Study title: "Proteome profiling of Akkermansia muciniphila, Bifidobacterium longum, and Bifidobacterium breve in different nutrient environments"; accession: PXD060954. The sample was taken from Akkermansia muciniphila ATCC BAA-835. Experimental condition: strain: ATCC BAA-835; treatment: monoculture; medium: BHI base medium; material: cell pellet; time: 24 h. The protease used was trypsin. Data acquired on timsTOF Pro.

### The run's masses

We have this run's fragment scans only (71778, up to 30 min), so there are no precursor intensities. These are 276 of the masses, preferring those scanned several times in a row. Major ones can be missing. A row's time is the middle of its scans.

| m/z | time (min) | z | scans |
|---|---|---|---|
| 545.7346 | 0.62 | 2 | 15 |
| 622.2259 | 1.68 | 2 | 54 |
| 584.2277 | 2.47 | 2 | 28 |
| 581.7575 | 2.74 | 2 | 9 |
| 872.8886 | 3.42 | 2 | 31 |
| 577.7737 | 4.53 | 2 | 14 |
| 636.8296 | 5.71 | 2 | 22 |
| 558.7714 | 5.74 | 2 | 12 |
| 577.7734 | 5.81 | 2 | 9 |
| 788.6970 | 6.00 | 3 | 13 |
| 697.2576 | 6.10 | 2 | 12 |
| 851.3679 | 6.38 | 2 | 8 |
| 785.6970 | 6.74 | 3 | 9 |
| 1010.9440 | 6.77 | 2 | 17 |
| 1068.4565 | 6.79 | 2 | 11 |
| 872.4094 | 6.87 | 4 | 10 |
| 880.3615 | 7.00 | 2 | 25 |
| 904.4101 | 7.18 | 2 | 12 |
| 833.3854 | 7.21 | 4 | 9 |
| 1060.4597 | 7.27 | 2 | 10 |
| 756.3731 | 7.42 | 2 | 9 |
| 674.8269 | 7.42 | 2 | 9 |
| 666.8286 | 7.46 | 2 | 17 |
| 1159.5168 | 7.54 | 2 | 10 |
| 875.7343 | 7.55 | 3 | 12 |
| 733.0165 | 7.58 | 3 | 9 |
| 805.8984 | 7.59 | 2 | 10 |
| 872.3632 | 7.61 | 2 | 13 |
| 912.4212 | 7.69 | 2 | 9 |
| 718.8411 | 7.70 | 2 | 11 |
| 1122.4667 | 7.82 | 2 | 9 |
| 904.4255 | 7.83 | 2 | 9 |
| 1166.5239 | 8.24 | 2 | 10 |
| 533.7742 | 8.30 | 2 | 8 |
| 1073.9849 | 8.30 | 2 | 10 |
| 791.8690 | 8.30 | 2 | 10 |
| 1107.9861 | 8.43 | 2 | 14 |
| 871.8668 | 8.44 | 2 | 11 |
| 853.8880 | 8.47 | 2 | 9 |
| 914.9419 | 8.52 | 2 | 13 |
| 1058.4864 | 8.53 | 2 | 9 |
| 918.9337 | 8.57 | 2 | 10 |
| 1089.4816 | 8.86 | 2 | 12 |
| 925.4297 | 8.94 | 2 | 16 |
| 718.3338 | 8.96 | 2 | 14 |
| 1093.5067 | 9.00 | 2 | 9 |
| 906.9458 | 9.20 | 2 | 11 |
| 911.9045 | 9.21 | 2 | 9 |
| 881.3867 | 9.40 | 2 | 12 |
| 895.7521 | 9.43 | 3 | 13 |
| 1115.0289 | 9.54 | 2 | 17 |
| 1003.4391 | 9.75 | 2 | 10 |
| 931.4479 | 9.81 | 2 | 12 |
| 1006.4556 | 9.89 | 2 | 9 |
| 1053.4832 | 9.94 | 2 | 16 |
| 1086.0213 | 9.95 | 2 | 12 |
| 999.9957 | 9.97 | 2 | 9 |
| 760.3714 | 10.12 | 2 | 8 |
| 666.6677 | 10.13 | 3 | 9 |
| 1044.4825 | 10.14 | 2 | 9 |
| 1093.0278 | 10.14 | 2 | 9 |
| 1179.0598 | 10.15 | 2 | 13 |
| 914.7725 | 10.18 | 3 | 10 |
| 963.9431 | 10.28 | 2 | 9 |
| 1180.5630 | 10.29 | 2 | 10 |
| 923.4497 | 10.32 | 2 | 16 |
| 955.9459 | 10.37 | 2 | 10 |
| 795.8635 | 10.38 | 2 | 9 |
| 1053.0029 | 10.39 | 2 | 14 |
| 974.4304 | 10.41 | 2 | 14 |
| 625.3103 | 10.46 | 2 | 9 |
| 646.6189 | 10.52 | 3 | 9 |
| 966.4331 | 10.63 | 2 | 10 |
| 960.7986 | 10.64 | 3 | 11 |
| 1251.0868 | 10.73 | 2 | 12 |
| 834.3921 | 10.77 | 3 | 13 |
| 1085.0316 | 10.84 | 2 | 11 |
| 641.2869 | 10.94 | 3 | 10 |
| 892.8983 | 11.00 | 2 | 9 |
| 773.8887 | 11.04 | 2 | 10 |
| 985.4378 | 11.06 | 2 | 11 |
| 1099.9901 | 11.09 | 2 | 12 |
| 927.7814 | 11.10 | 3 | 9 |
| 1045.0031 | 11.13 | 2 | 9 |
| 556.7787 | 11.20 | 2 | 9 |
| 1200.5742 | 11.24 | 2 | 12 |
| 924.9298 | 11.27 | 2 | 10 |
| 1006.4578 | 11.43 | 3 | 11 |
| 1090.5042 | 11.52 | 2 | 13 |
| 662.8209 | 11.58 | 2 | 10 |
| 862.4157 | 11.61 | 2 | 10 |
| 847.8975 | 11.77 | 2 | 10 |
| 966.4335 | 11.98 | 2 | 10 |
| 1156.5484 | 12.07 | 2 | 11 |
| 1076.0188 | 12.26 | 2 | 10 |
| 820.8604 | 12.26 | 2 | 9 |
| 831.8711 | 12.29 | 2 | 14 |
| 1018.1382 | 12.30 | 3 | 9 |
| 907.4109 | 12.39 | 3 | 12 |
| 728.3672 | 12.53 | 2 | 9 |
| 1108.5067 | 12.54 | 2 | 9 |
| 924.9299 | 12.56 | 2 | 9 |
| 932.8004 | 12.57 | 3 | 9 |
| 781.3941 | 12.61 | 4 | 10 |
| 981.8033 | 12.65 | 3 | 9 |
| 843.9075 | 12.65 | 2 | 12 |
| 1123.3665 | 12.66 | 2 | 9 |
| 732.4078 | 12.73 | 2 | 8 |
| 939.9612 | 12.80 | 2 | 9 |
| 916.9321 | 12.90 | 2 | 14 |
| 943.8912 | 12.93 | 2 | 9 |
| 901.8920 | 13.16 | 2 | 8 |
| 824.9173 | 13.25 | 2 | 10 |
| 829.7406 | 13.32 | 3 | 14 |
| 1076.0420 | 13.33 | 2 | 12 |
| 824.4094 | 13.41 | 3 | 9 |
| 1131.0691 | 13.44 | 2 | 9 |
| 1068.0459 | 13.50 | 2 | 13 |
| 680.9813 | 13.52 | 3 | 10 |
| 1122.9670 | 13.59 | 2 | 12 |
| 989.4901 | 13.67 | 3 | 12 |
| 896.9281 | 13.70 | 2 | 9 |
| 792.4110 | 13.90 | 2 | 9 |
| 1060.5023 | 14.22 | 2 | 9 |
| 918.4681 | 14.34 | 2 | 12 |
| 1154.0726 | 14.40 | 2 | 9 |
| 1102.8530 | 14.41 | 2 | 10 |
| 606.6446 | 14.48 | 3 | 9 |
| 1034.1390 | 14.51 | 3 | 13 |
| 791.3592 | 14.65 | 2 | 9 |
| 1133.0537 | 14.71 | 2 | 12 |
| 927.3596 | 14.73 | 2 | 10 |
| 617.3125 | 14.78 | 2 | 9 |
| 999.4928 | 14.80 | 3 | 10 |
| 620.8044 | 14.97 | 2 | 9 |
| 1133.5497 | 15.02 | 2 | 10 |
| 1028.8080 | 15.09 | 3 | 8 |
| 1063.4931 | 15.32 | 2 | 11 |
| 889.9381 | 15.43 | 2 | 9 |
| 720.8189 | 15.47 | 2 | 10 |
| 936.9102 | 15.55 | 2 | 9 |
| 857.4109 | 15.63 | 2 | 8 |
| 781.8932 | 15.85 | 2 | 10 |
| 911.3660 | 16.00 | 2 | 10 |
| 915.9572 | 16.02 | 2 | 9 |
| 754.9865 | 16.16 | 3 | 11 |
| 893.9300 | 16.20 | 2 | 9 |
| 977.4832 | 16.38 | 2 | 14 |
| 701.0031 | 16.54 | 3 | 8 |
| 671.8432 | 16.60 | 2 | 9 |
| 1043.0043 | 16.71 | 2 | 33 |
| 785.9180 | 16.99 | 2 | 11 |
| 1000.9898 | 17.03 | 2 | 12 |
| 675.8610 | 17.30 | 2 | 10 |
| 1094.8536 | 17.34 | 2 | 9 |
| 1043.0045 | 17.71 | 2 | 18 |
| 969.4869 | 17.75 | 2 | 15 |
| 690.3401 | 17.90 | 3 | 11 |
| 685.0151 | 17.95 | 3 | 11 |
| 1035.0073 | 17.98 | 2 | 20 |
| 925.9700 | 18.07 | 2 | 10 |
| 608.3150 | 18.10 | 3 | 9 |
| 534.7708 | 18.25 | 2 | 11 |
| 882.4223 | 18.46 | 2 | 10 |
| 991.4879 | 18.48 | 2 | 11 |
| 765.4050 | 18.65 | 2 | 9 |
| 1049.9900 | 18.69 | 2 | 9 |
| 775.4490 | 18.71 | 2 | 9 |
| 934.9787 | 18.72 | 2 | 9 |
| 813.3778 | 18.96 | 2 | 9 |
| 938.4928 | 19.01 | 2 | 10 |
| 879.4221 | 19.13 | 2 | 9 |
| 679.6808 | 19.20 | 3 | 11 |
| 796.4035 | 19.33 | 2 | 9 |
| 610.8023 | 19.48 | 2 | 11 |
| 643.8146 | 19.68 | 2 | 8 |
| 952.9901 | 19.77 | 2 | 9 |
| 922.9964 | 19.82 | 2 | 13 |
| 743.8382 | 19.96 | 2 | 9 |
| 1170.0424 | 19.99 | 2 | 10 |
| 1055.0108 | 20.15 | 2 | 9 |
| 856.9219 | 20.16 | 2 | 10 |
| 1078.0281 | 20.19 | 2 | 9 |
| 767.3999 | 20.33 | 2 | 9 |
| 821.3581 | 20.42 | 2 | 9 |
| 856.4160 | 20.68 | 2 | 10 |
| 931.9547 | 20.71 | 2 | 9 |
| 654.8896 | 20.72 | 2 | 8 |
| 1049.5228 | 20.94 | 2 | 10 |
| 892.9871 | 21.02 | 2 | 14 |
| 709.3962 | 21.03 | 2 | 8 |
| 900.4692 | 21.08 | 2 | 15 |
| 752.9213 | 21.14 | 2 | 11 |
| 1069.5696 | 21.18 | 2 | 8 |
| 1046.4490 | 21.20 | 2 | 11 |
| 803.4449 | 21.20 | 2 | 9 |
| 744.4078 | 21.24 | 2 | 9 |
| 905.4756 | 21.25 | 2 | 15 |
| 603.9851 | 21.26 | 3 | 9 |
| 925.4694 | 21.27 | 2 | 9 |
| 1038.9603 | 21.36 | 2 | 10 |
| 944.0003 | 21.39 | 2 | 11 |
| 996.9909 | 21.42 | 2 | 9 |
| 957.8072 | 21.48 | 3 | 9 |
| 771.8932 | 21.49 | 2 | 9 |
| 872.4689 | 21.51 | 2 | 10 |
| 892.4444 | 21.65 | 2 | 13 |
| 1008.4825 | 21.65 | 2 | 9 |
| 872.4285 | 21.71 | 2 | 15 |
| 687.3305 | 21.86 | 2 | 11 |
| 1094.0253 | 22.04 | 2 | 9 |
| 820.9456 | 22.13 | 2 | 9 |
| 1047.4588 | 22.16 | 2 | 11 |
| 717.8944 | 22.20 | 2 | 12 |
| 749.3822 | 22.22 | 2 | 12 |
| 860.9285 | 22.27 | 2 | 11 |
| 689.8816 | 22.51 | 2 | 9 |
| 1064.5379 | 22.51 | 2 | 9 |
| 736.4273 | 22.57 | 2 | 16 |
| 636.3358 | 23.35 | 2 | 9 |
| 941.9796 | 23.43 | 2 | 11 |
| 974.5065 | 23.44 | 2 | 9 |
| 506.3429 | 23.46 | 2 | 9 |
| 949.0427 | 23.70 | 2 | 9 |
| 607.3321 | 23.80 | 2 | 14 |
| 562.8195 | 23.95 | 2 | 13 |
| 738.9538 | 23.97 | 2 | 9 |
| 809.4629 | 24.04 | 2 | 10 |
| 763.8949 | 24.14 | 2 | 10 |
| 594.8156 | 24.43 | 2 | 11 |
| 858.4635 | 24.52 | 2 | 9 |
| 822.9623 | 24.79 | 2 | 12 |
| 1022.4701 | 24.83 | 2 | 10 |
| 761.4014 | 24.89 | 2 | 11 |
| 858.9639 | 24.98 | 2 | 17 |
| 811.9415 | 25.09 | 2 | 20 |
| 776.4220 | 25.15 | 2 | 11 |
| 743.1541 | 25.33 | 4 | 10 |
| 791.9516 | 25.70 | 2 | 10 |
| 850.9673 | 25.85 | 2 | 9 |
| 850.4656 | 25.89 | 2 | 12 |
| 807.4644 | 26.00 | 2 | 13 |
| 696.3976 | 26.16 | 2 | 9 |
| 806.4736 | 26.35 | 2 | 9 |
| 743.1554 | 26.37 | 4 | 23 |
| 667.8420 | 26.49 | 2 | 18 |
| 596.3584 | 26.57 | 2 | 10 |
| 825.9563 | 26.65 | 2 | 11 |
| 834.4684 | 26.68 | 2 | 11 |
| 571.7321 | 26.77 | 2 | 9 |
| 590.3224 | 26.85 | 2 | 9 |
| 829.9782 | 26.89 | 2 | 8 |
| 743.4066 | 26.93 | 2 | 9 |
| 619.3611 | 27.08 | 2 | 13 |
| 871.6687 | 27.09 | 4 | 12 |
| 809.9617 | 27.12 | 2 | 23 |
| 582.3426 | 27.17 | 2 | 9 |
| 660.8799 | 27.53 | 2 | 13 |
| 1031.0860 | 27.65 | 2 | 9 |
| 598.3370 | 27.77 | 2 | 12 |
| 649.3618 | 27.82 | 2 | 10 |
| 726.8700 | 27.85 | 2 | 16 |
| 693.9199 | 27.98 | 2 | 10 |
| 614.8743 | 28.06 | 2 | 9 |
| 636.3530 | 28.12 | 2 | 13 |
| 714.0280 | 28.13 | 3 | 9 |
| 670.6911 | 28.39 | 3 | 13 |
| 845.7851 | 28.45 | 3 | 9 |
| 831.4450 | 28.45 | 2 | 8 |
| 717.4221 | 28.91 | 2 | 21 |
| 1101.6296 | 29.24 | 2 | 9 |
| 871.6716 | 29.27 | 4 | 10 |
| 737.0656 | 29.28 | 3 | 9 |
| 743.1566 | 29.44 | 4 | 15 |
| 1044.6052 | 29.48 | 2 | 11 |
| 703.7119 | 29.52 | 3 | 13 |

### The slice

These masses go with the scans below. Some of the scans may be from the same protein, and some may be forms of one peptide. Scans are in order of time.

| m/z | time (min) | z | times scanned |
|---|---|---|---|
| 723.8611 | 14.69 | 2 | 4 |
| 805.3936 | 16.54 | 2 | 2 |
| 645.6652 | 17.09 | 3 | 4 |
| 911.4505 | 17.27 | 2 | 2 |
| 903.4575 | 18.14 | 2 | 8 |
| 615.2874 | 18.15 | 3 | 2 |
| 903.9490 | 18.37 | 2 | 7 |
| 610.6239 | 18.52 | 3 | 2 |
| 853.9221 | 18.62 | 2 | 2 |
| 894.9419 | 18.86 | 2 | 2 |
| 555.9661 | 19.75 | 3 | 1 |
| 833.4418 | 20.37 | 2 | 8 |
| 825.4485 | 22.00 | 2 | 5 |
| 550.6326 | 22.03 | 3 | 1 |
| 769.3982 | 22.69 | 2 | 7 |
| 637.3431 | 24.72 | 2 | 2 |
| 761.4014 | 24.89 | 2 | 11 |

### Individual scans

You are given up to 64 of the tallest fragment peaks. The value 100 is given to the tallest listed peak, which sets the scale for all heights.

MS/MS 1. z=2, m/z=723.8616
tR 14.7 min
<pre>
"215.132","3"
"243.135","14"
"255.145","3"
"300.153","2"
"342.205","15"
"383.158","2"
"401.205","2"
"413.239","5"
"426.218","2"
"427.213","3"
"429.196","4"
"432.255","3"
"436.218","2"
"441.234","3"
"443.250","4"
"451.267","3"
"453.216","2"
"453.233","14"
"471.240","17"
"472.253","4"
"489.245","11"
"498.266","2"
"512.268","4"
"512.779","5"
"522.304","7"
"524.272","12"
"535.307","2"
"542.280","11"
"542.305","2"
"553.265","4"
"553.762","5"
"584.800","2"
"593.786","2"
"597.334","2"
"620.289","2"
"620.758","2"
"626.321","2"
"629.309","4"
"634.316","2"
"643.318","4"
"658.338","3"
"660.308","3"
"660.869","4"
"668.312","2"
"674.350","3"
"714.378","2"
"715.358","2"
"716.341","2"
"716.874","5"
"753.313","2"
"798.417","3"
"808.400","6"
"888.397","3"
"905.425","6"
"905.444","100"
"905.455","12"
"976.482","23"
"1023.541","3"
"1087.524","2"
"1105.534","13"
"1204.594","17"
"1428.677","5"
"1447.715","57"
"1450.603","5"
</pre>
Peak labels:
- y3, 451.267
- y4, 522.304
- y7, 808.400
- y8, 905.444
- y8++, 453.233
- y9, 976.482
- y10, 1105.534
- y10++, 553.265
- y11, 1204.594
- b2, 243.135
- b3, 342.205
- b4, 471.240
- b5, 542.280
- y10-H2O, 1087.524
- y11-H2O++, 593.786
- b5-H2O, 524.272
- a4, 443.250
- p-NH3++, 715.358
- internal IVEA, 413.239
- y10++ iso1, 553.762
Assignment: EIVEAPNGDAYIR
Probability correct: 99%
Protein: Chaperone protein DnaK (dnaK, B2UKV6)

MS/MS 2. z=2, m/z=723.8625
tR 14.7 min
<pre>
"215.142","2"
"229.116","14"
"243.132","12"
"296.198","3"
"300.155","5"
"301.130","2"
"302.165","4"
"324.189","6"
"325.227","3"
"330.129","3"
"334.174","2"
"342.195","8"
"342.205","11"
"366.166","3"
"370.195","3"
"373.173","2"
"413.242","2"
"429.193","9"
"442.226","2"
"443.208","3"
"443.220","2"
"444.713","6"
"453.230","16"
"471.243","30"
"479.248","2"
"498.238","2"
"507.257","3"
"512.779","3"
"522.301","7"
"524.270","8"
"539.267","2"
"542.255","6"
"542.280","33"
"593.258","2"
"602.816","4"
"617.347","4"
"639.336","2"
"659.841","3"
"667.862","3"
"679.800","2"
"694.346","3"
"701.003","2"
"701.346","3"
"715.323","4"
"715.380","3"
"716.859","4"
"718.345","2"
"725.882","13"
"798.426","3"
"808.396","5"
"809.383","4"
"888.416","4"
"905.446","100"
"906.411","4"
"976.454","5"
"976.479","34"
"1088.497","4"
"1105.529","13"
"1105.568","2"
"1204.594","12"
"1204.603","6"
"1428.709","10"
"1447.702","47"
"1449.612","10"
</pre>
The same precursor as scan 1 and at about the same time. Shared peaks include that scan's b5, y4, y7, y8, y8++, y9, y10 and y11.
Peak labels:
- y4, 522.301
- y6, 694.346
- y7, 808.396
- y8, 905.446
- y8++, 453.230
- y9, 976.479
- y10, 1105.529
- y11, 1204.594
- b2, 243.132
- b3, 342.205
- b4, 471.243
- b5, 542.280
- b6, 639.336
- y8-NH3, 888.416
- y8-NH3++, 444.713
- y10-NH3, 1088.497
- b3-H2O, 324.189
- b5-H2O, 524.270
- a2, 215.142
- internal VE, 229.116
- internal VEA, 300.155
Assignment: EIVEAPNGDAYIR
Probability correct: 99%
Protein: Chaperone protein DnaK (dnaK, B2UKV6)

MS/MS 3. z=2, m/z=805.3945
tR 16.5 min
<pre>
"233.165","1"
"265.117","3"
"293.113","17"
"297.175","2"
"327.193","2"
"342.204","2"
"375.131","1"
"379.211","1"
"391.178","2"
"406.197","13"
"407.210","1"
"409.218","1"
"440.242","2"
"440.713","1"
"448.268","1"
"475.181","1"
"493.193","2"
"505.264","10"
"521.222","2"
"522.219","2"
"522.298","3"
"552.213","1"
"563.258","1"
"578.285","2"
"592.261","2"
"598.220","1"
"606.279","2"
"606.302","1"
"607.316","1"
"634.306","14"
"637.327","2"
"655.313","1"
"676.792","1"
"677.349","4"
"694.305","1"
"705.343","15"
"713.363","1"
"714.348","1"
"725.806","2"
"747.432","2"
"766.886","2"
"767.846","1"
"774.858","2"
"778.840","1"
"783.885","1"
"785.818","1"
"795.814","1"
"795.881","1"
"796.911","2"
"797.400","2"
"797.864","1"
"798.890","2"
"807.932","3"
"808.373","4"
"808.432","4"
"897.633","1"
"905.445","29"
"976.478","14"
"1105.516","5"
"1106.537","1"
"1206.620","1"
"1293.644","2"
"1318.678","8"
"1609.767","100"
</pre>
Relative to scan 2, this peptide measures about 163.06 Da heavier. Recurring here: scan 2's y4, y8, y9 and y10. Shifted by that mass: scan 2's b2 to 406.197 (b3 here), b3 to 505.264 (b4 here), b4 to 634.306 (b5 here), b5 to 705.343 (b6 here).
Peak labels:
- y4, 522.298
- y5, 637.327
- y8, 905.445
- y9, 976.478
- y10, 1105.516
- b2, 293.113
- b3, 406.197
- b4, 505.264
- b5, 634.306
- b6, 705.343
- a2, 265.117
- a6, 677.349
- internal EIV, 342.204
Assignment: YEIVEAPNGDAYIR
Probability correct: 99%
Protein: Chaperone protein DnaK (dnaK, B2UKV6)

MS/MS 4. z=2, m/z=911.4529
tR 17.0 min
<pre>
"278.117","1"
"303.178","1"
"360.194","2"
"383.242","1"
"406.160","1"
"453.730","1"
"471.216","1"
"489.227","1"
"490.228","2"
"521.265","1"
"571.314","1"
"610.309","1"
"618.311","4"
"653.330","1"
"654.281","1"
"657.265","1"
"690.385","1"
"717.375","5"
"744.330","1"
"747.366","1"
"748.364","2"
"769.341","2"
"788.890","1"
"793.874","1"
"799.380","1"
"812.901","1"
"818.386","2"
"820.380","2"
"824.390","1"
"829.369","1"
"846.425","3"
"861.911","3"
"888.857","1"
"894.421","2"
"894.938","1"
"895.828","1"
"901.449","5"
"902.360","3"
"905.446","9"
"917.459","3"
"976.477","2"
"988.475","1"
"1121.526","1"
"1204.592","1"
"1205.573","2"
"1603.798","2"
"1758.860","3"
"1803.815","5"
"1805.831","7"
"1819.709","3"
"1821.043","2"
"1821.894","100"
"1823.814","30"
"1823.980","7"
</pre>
Peak labels: -
Assignment: unassigned

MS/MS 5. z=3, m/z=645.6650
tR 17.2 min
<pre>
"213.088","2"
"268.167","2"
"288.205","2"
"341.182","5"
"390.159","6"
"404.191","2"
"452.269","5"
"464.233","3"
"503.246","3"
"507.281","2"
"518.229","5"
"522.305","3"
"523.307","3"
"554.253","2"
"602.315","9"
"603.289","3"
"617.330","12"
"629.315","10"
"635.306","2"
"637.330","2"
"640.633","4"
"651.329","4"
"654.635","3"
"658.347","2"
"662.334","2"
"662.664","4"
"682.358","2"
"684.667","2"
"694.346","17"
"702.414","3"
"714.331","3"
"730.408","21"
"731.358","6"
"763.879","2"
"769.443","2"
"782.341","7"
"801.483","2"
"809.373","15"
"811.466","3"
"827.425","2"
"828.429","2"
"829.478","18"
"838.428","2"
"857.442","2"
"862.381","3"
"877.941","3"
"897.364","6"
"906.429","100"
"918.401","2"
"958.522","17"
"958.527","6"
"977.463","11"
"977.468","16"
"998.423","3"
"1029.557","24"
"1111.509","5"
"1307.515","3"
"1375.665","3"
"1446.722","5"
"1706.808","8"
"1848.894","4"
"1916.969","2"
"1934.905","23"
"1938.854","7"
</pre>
Peak labels:
- y2, 288.205
- y4, 522.305
- y5, 637.330
- y6, 694.346
- y7, 809.373
- y8, 906.429
- y9, 977.468
- y11++, 603.289
- b5, 617.330
- b6, 730.408
- b7, 829.478
- b8, 958.527
- b9, 1029.557
- y12-NH3++, 651.329
- b7-H2O, 811.466
- a6, 702.414
- a7, 801.483
- internal PN[Deamidated], 213.088
- internal PYEI, 503.246
- internal PYEIV, 602.315
- internal PYEIVE, 731.358
Assignment: KVPYEIVEAPN[Deamidated]GDAYIR
Probability correct: 99%
Protein: Chaperone protein DnaK (dnaK, B2UKV6)

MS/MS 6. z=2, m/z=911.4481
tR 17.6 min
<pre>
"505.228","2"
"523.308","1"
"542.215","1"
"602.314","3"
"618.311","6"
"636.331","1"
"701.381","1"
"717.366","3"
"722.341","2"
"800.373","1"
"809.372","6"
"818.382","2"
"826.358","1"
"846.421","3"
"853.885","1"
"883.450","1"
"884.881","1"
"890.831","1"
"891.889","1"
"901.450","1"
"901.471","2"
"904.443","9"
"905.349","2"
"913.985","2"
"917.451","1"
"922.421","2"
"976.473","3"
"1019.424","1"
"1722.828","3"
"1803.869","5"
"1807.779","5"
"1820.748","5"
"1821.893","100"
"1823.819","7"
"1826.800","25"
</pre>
Peak labels:
- y9, 976.473
- y15, 1722.828
- b4, 505.228
- b5, 618.311
- b7, 846.421
- b8, 917.451
- p, 1821.893
Assignment: VP[Oxidation]YEIVEAPNGDAYIR
Probability correct: 40%
Runners-up: something else, 60%
Protein: Chaperone protein DnaK (dnaK, B2UKV6), if the peptide is right

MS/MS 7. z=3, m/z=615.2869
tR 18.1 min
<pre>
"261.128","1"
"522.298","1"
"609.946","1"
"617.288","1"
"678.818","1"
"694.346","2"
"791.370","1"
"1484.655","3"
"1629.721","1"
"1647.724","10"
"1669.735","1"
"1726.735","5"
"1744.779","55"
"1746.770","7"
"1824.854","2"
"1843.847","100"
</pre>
Peak labels:
- y4, 522.298
- y6, 694.346
- y13, 1484.655
- y14, 1647.724
- y15, 1744.779
- b15, 1669.735
- y7-NH3, 791.370
- y14-H2O, 1629.721
- y15-H2O, 1726.735
- p, 1843.847
Assignment: VPYEIVEAPNGDAYIR with a calcium ion in place of two protons (+37.947 Da) (unlocalised)
Probability correct: 40%
Runners-up: something else, 60%
Protein: Chaperone protein DnaK (dnaK, B2UKV6), if the peptide is right

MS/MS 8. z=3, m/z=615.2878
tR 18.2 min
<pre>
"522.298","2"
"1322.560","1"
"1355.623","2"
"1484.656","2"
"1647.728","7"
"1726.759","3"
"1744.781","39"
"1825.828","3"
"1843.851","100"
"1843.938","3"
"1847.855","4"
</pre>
Peak labels:
- y4, 522.298
- y12, 1355.623
- y13, 1484.656
- y14, 1647.728
- y15, 1744.781
- b12, 1322.560
- y15-H2O, 1726.759
- p, 1843.851
Assignment: VPYEIVEAPNGDAYIR with a calcium ion in place of two protons (+37.947 Da) (unlocalised)
Probability correct: 40%
Runners-up: something else, 60%
Protein: Chaperone protein DnaK (dnaK, B2UKV6), if the peptide is right

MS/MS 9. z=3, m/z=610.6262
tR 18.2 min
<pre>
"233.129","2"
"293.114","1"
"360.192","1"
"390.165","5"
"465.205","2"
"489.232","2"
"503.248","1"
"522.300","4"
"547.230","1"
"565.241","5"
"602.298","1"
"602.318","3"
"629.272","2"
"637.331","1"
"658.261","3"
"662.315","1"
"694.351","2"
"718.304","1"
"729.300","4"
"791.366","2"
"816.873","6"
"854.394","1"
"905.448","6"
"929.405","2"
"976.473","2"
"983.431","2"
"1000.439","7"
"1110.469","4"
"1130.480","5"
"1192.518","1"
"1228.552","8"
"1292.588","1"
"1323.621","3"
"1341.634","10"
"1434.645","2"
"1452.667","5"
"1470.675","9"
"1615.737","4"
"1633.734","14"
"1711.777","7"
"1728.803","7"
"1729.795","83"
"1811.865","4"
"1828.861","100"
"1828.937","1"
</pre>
Relative to scan 3, the neutral mass is about 220.08 Da heavier. The peaks in common include that scan's y4, y5, y8 and y9. Shifted by that mass: scan 3's b5 to 854.394 (b7 here).
Peak labels:
- y4, 522.300
- y5, 637.331
- y6, 694.351
- y8, 905.448
- y9, 976.473
- y10++, 565.241
- y11, 1228.552
- y12, 1341.634
- y13, 1470.675
- y14, 1633.734
- b3, 360.192
- b4, 489.232
- b5, 602.318
- b7, 854.394
- y7-NH3, 791.366
- y12-H2O, 1323.621
- y12-H2O++, 662.315
- y13-H2O, 1452.667
- y14-H2O, 1615.737
- internal PYE, 390.165
- internal PYEI, 503.248
Assignment: VPYEIVEAPNGDAYIR with an aluminium ion in place of three protons (+23.958 Da); the site is not settled
Probability correct: 90%
Protein: Chaperone protein DnaK (dnaK, B2UKV6)

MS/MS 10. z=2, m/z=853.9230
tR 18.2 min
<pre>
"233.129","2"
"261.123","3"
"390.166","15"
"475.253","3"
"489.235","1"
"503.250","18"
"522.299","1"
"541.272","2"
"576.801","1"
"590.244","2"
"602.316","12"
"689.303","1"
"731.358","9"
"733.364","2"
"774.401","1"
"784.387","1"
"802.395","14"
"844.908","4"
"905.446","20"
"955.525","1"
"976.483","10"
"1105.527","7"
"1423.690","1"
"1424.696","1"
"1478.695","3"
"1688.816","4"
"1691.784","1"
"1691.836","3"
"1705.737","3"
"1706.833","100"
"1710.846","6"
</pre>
Against scan 3, the neutral mass is about 97.06 Da heavier. Shared peaks include that scan's y4, y8, y9 and y10. Shifted by that mass: scan 3's b2 to 390.166 (b3 here), b3 to 503.250 (b4 here), b4 to 602.316 (b5 here), b5 to 731.358 (b6 here), b6 to 802.395 (b7 here).
Peak labels:
- y4, 522.299
- y8, 905.446
- y9, 976.483
- y10, 1105.527
- b2, 261.123
- b3, 390.166
- b4, 503.250
- b5, 602.316
- b6, 731.358
- b7, 802.395
- b7-H2O, 784.387
- a2, 233.129
- a4, 475.253
- a7, 774.401
- p-H2O++, 844.908
- p, 1706.833
Assignment: PYEIVEAPNGDAYIR
Probability correct: 99%
Protein: Chaperone protein DnaK (dnaK, B2UKV6)

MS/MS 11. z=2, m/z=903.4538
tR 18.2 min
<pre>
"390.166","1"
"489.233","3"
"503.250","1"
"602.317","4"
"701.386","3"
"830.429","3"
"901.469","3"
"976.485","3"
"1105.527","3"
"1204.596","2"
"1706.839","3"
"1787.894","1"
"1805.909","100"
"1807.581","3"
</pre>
Relative to scan 9, this peptide measures about 23.96 Da lighter. The peaks in common include that scan's b4, b5 and y9. Shifted by that mass: that scan's b7 to 830.429, y11 to 1204.596.
Peak labels:
- y9, 976.485
- y10, 1105.527
- y11, 1204.596
- y15, 1706.839
- b4, 489.233
- b5, 602.317
- b6, 701.386
- b7, 830.429
- b8, 901.469
- p, 1805.909
Assignment: VPYEIVEAPNGDAYIR
Probability correct: 90%
Protein: Chaperone protein DnaK (dnaK, B2UKV6)

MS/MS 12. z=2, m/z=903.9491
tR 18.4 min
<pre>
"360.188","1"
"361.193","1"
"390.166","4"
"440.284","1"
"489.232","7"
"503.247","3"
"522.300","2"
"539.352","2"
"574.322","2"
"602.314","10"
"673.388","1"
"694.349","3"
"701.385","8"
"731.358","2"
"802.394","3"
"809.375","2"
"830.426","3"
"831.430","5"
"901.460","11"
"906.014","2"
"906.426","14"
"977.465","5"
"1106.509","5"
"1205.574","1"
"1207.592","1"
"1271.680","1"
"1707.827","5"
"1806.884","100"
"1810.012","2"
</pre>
Relative to scan 11, the neutral mass is about 0.99 Da heavier. Shared peaks include that scan's b4, b5, b6, b7 and b8. Moved by the same mass: that scan's y9 to 977.465, y10 to 1106.509, y11 to 1205.574, y15 to 1707.827.
Peak labels:
- y4, 522.300
- y6, 694.349
- y7, 809.375
- y8, 906.426
- y9, 977.465
- y10, 1106.509
- y11, 1205.574
- y15, 1707.827
- b3, 360.188
- b4, 489.232
- b5, 602.314
- b6, 701.385
- b7, 830.426
- b8, 901.460
- a5, 574.322
- a6, 673.388
- p, 1806.884
- internal PYE, 390.166
- internal PYEI, 503.247
- internal PYEIVE, 731.358
Assignment: VPYEIVEAPN[Deamidated]GDAYIR
Probability correct: 99%
Protein: Chaperone protein DnaK (dnaK, B2UKV6)

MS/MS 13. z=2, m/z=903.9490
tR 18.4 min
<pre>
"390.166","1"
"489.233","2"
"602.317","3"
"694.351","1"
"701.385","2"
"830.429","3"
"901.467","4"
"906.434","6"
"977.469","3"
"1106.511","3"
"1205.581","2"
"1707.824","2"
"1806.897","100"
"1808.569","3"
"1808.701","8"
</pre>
The same precursor as scan 12 and at about the same time. The peaks in common include that scan's b7, b8, y6, y8, y9, y10, y11 and y15.
Peak labels:
- y6, 694.351
- y8, 906.434
- y9, 977.469
- y10, 1106.511
- y11, 1205.581
- y15, 1707.824
- b4, 489.233
- b5, 602.317
- b6, 701.385
- b7, 830.429
- b8, 901.467
- p, 1806.897
- internal PYE, 390.166
Assignment: VPYEIVEAPN[Deamidated]GDAYIR
Probability correct: 90%
Protein: Chaperone protein DnaK (dnaK, B2UKV6)

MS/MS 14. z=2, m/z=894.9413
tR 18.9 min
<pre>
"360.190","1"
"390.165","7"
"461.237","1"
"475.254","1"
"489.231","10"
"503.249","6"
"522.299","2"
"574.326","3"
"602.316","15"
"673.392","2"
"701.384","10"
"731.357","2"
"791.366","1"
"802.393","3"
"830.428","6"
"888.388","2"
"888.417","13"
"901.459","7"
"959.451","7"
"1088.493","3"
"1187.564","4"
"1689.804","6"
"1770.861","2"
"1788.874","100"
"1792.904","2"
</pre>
Against scan 11, this peptide measures about 17.03 Da lighter. The peaks in common include scan 11's b4, b5, b6, b7 and b8. Moved by the same mass: that scan's y9 to 959.451, y10 to 1088.493, y11 to 1187.564, y15 to 1689.804.
Peak labels:
- y4, 522.299
- y7, 791.366
- y8, 888.417
- y9, 959.451
- y10, 1088.493
- y11, 1187.564
- y15, 1689.804
- b3, 360.190
- b4, 489.231
- b5, 602.316
- b6, 701.384
- b7, 830.428
- b8, 901.459
- a4, 461.237
- a6, 673.392
- p, 1788.874
- internal PYE, 390.165
- internal PYEI, 503.249
- internal PYEIVE, 731.357
Assignment: VPYEIVEAPN[Ammonia-loss]GDAYIR
Probability correct: 70%
Runners-up: something else, 30%
Protein: Chaperone protein DnaK (dnaK, B2UKV6), if the peptide is right

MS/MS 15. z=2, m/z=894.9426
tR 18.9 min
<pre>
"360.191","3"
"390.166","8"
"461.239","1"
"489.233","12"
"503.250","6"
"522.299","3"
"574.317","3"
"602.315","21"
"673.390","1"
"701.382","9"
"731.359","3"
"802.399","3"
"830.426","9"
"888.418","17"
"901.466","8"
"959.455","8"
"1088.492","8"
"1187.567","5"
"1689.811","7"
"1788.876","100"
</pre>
Against scan 11, this peptide measures about 17.02 Da lighter. Recurring here: scan 11's b4, b5, b6, b7 and b8. Shifted by that mass: scan 11's y9 to 959.455, y10 to 1088.492, y11 to 1187.567, y15 to 1689.811.
Peak labels:
- y4, 522.299
- y8, 888.418
- y9, 959.455
- y10, 1088.492
- y11, 1187.567
- y15, 1689.811
- b3, 360.191
- b4, 489.233
- b5, 602.315
- b6, 701.382
- b7, 830.426
- b8, 901.466
- a4, 461.239
- a5, 574.317
- a6, 673.390
- p, 1788.876
- internal PYE, 390.166
- internal PYEI, 503.250
- internal PYEIVE, 731.359
Assignment: VPYEIVEAPN[Ammonia-loss]GDAYIR
Probability correct: 70%
Runners-up: something else, 30%
Protein: Chaperone protein DnaK (dnaK, B2UKV6), if the peptide is right

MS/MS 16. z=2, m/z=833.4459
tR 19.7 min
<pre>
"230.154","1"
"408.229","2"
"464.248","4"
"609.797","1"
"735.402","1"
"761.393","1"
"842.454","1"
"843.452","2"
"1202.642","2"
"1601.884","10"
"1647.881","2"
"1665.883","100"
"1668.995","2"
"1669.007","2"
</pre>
Peak labels:
- y7, 735.402
- y11, 1202.642
- b2, 230.154
- b4, 464.248
- b11-H2O++, 609.797
- p, 1665.883
Assignment: KTFSPQEIASM[Oxidation]VLAK
Probability correct: 60%
Runners-up: something else, 40%
Protein: Chaperone protein DnaK (dnaK, B2UKV6), if the peptide is right

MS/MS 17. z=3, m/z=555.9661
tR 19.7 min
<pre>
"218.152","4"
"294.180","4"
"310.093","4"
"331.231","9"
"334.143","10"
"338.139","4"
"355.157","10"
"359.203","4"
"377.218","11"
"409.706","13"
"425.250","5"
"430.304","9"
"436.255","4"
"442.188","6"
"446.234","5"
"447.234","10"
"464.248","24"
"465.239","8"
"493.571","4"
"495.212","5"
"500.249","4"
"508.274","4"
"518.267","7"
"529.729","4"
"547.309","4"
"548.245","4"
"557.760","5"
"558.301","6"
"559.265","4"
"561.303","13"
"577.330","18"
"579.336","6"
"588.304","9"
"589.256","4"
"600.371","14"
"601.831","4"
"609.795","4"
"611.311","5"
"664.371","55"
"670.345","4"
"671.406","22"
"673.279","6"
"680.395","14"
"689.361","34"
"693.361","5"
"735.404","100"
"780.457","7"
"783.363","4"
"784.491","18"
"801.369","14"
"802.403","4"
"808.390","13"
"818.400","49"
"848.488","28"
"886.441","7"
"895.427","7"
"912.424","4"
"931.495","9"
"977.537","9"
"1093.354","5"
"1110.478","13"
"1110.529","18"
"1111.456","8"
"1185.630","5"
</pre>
Peak labels:
- y2, 218.152
- y3, 331.231
- y4, 430.304
- y5, 577.330
- y6, 664.371
- y7, 735.404
- y8, 848.488
- y9, 977.537
- y11++, 601.831
- b3, 377.218
- b4, 464.248
- b5, 561.303
- b6, 689.361
- b7, 818.400
- b7++, 409.706
- b8, 931.495
- y6-CH4SO, 600.371
- y7-CH4SO, 671.406
- y8-CH4SO, 784.491
- y11-NH3, 1185.630
- b3-H2O, 359.203
- b4-H2O, 446.234
- b7-NH3, 801.369
- b11-H2O++, 609.795
- a4, 436.255
- internal SM[Oxidation]V, 334.143
Assignment: KTFSPQEIASM[Oxidation]VLAK
Probability correct: 99%
Protein: Chaperone protein DnaK (dnaK, B2UKV6)

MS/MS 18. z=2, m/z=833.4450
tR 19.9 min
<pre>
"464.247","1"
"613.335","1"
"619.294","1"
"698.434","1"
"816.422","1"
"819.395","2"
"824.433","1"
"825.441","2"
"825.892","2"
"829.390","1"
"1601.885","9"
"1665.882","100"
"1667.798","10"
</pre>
Peak labels:
- b4, 464.247
- p-H2O++, 824.433
- p, 1665.882
Assignment: KTFSPQEIASM[Oxidation]VLAK
Probability correct: 60%
Runners-up: something else, 40%
Protein: Chaperone protein DnaK (dnaK, B2UKV6), if the peptide is right

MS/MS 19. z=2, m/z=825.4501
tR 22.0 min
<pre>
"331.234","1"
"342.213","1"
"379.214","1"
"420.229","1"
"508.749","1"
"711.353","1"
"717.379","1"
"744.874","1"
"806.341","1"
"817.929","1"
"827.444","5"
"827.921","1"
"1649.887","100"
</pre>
Peak labels:
- y3, 331.234
- p, 1649.887
Assignment: KTFSPQEIASMVLAK
Probability correct: 60%
Runners-up: something else, 40%
Protein: Chaperone protein DnaK (dnaK, B2UKV6), if the peptide is right

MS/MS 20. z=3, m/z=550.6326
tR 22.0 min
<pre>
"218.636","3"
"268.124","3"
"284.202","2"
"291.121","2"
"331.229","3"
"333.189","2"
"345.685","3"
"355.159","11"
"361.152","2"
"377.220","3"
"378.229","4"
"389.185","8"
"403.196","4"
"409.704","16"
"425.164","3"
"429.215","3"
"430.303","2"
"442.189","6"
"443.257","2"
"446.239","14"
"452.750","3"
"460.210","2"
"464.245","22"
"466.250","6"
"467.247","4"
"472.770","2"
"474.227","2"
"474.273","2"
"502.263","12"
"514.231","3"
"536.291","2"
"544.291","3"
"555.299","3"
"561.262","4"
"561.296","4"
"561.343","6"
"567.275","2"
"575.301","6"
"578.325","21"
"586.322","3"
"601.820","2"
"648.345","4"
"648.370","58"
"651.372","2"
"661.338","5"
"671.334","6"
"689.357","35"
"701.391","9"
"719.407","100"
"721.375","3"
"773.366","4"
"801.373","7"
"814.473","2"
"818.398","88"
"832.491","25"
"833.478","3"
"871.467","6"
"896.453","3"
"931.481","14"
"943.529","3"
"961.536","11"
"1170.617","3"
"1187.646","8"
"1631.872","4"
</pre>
Relative to scan 17, the neutral mass is about 16.00 Da lighter. The peaks in common include that scan's b4, b5, b6, b7, b7++, b8, y3 and y4. Moved by the same mass: that scan's y5 to 561.343, y6 to 648.370, y7 to 719.407, y8 to 832.491, y9 to 961.536.
Peak labels:
- y3, 331.229
- y4, 430.303
- y5, 561.343
- y6, 648.370
- y7, 719.407
- y8, 832.491
- y9, 961.536
- b3, 377.220
- b4, 464.245
- b5, 561.296
- b6, 689.357
- b7, 818.398
- b7++, 409.704
- b8, 931.481
- b8++, 466.250
- y7-H2O, 701.391
- y8-H2O, 814.473
- y9-H2O, 943.529
- y10-H2O++, 536.291
- b4-H2O, 446.239
- b6-H2O, 671.334
- b7-NH3, 801.373
- internal PQE, 355.159
- internal ASMV, 389.185
- internal IASM, 403.196
- internal SPQE, 442.189
Assignment: KTFSPQEIASMVLAK
Probability correct: 99%
Protein: Chaperone protein DnaK (dnaK, B2UKV6)

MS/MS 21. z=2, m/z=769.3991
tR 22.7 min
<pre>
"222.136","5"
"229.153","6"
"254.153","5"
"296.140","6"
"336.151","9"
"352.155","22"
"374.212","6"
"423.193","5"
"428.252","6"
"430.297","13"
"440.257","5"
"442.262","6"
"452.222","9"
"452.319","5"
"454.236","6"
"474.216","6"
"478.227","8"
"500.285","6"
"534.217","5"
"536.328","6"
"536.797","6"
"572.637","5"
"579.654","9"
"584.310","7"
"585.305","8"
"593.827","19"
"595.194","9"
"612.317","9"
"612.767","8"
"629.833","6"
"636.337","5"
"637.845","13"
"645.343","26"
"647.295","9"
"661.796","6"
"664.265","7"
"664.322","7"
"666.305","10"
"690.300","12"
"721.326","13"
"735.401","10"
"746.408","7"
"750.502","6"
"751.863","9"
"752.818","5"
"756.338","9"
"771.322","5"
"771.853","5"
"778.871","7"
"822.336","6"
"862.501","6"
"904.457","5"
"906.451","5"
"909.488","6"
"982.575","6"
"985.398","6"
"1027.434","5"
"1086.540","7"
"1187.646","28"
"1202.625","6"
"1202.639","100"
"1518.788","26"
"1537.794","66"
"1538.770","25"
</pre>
Compared with scan 17, this peptide measures about 128.09 Da lighter. The peaks in common include that scan's y4 and y7. Moved by the same mass: scan 17's b4 to 336.151 (b3 here), b7 to 690.300 (b6 here).
Peak labels:
- y4, 430.297
- y7, 735.401
- y11, 1202.639
- y12++, 645.343
- b3, 336.151
- b6, 690.300
- y12-H2O++, 636.337
Assignment: TFSPQEIASM[Oxidation]VLAK
Probability correct: 90%
Protein: Chaperone protein DnaK (dnaK, B2UKV6)

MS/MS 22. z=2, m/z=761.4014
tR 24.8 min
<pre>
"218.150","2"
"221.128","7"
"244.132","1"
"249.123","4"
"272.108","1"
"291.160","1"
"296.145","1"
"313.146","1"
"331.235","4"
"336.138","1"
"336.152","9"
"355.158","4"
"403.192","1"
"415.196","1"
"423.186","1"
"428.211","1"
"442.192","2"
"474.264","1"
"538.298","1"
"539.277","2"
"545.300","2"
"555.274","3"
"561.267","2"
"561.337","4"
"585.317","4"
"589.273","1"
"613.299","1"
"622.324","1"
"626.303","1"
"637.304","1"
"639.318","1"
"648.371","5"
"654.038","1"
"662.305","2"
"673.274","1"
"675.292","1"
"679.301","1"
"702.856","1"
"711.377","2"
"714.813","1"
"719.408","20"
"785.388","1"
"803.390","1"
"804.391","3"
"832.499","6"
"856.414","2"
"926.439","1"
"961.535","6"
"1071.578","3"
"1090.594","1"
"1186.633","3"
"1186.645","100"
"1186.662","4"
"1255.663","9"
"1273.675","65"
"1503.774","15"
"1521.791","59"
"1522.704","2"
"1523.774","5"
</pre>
Compared with scan 21, the neutral mass is about 16.00 Da lighter. Shared peaks include scan 21's b3. Moved by the same mass: that scan's y7 to 719.408, y11 to 1186.645.
Peak labels:
- y2, 218.150
- y3, 331.235
- y5, 561.337
- y6, 648.371
- y7, 719.408
- y8, 832.499
- y9, 961.535
- y10++, 545.300
- y11, 1186.645
- y12, 1273.675
- b2, 249.123
- b3, 336.152
- b5, 561.267
- b7, 803.390
- y10-H2O, 1071.578
- y11-NH3++, 585.317
- y12-H2O, 1255.663
- b4-H2O, 415.196
- b6-NH3, 673.274
- b7-H2O, 785.388
- b8-H2O, 856.414
- a2, 221.128
- p, 1521.791
- internal SPQ, 313.146
- internal PQE, 355.158
- internal SPQE, 442.192
- internal PQEIA, 539.277
Assignment: TFSPQEIASMVLAK
Probability correct: 99%
Protein: Chaperone protein DnaK (dnaK, B2UKV6)

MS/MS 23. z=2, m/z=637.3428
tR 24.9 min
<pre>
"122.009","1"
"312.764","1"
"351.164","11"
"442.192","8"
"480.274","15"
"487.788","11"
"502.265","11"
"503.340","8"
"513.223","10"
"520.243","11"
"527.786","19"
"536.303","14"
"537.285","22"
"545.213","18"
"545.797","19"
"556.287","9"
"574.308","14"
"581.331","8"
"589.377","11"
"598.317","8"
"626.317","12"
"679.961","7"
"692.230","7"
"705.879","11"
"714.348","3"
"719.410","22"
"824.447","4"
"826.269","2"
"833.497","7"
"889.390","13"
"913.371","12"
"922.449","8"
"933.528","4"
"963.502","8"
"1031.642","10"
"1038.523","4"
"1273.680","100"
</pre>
Peak labels:
- y7, 719.410
- b4, 442.192
- b6, 626.317
- y10-H2O++, 536.303
- b10-H2O, 1038.523
- a6, 598.317
- p, 1273.680
Assignment: SPQEIASMVLAK
Probability correct: 60%
Runners-up: something else, 40%
Protein: Chaperone protein DnaK (dnaK, B2UKV6), if the peptide is right

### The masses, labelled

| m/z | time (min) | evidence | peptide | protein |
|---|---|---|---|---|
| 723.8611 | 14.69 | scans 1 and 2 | EIVEAPNGDAYIR | dnaK |
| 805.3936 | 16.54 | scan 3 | YEIVEAPNGDAYIR | dnaK |
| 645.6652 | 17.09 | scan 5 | KVPYEIVEAPN[Deamidated]GDAYIR | dnaK |
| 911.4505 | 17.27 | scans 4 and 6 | VP[Oxidation]YEIVEAPNGDAYIR (only a guess) | dnaK, if the peptide is right |
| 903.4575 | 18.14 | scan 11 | VPYEIVEAPNGDAYIR | dnaK |
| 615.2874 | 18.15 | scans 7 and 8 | VPYEIVEAPNGDAYIR + a calcium ion in place of two protons (+37.947 Da) (site open) (only a guess) | dnaK, if the peptide is right |
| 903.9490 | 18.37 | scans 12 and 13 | VPYEIVEAPN[Deamidated]GDAYIR | dnaK |
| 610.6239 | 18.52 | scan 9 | VPYEIVEAPNGDAYIR, carrying an aluminium ion in place of three protons (+23.958 Da) at an undetermined site | dnaK |
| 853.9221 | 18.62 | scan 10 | PYEIVEAPNGDAYIR | dnaK |
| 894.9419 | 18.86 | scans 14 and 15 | VPYEIVEAPN[Ammonia-loss]GDAYIR (uncertain) | dnaK, if the peptide is right |
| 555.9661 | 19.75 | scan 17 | KTFSPQEIASM[Oxidation]VLAK | dnaK |
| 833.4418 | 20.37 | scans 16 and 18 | KTFSPQEIASM[Oxidation]VLAK (uncertain) | dnaK, if the peptide is right |
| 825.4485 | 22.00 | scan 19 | KTFSPQEIASMVLAK (uncertain) | dnaK, if the peptide is right |
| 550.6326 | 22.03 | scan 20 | KTFSPQEIASMVLAK | dnaK |
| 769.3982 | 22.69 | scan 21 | TFSPQEIASM[Oxidation]VLAK | dnaK |
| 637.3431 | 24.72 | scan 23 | SPQEIASMVLAK (uncertain) | dnaK, if the peptide is right |
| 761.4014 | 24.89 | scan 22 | TFSPQEIASMVLAK | dnaK |

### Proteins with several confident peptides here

- Scans 1, 2, 3, 5, 9, 10, 11, 12, 13, 17, 20, 21 and 22: 7 peptides of Chaperone protein DnaK (dnaK, B2UKV6). These scans cover residues 86-102 and 110-124 of its 642 residues. Scans 6, 7, 8, 14, 15, 16, 18, 19 and 23 may belong here too.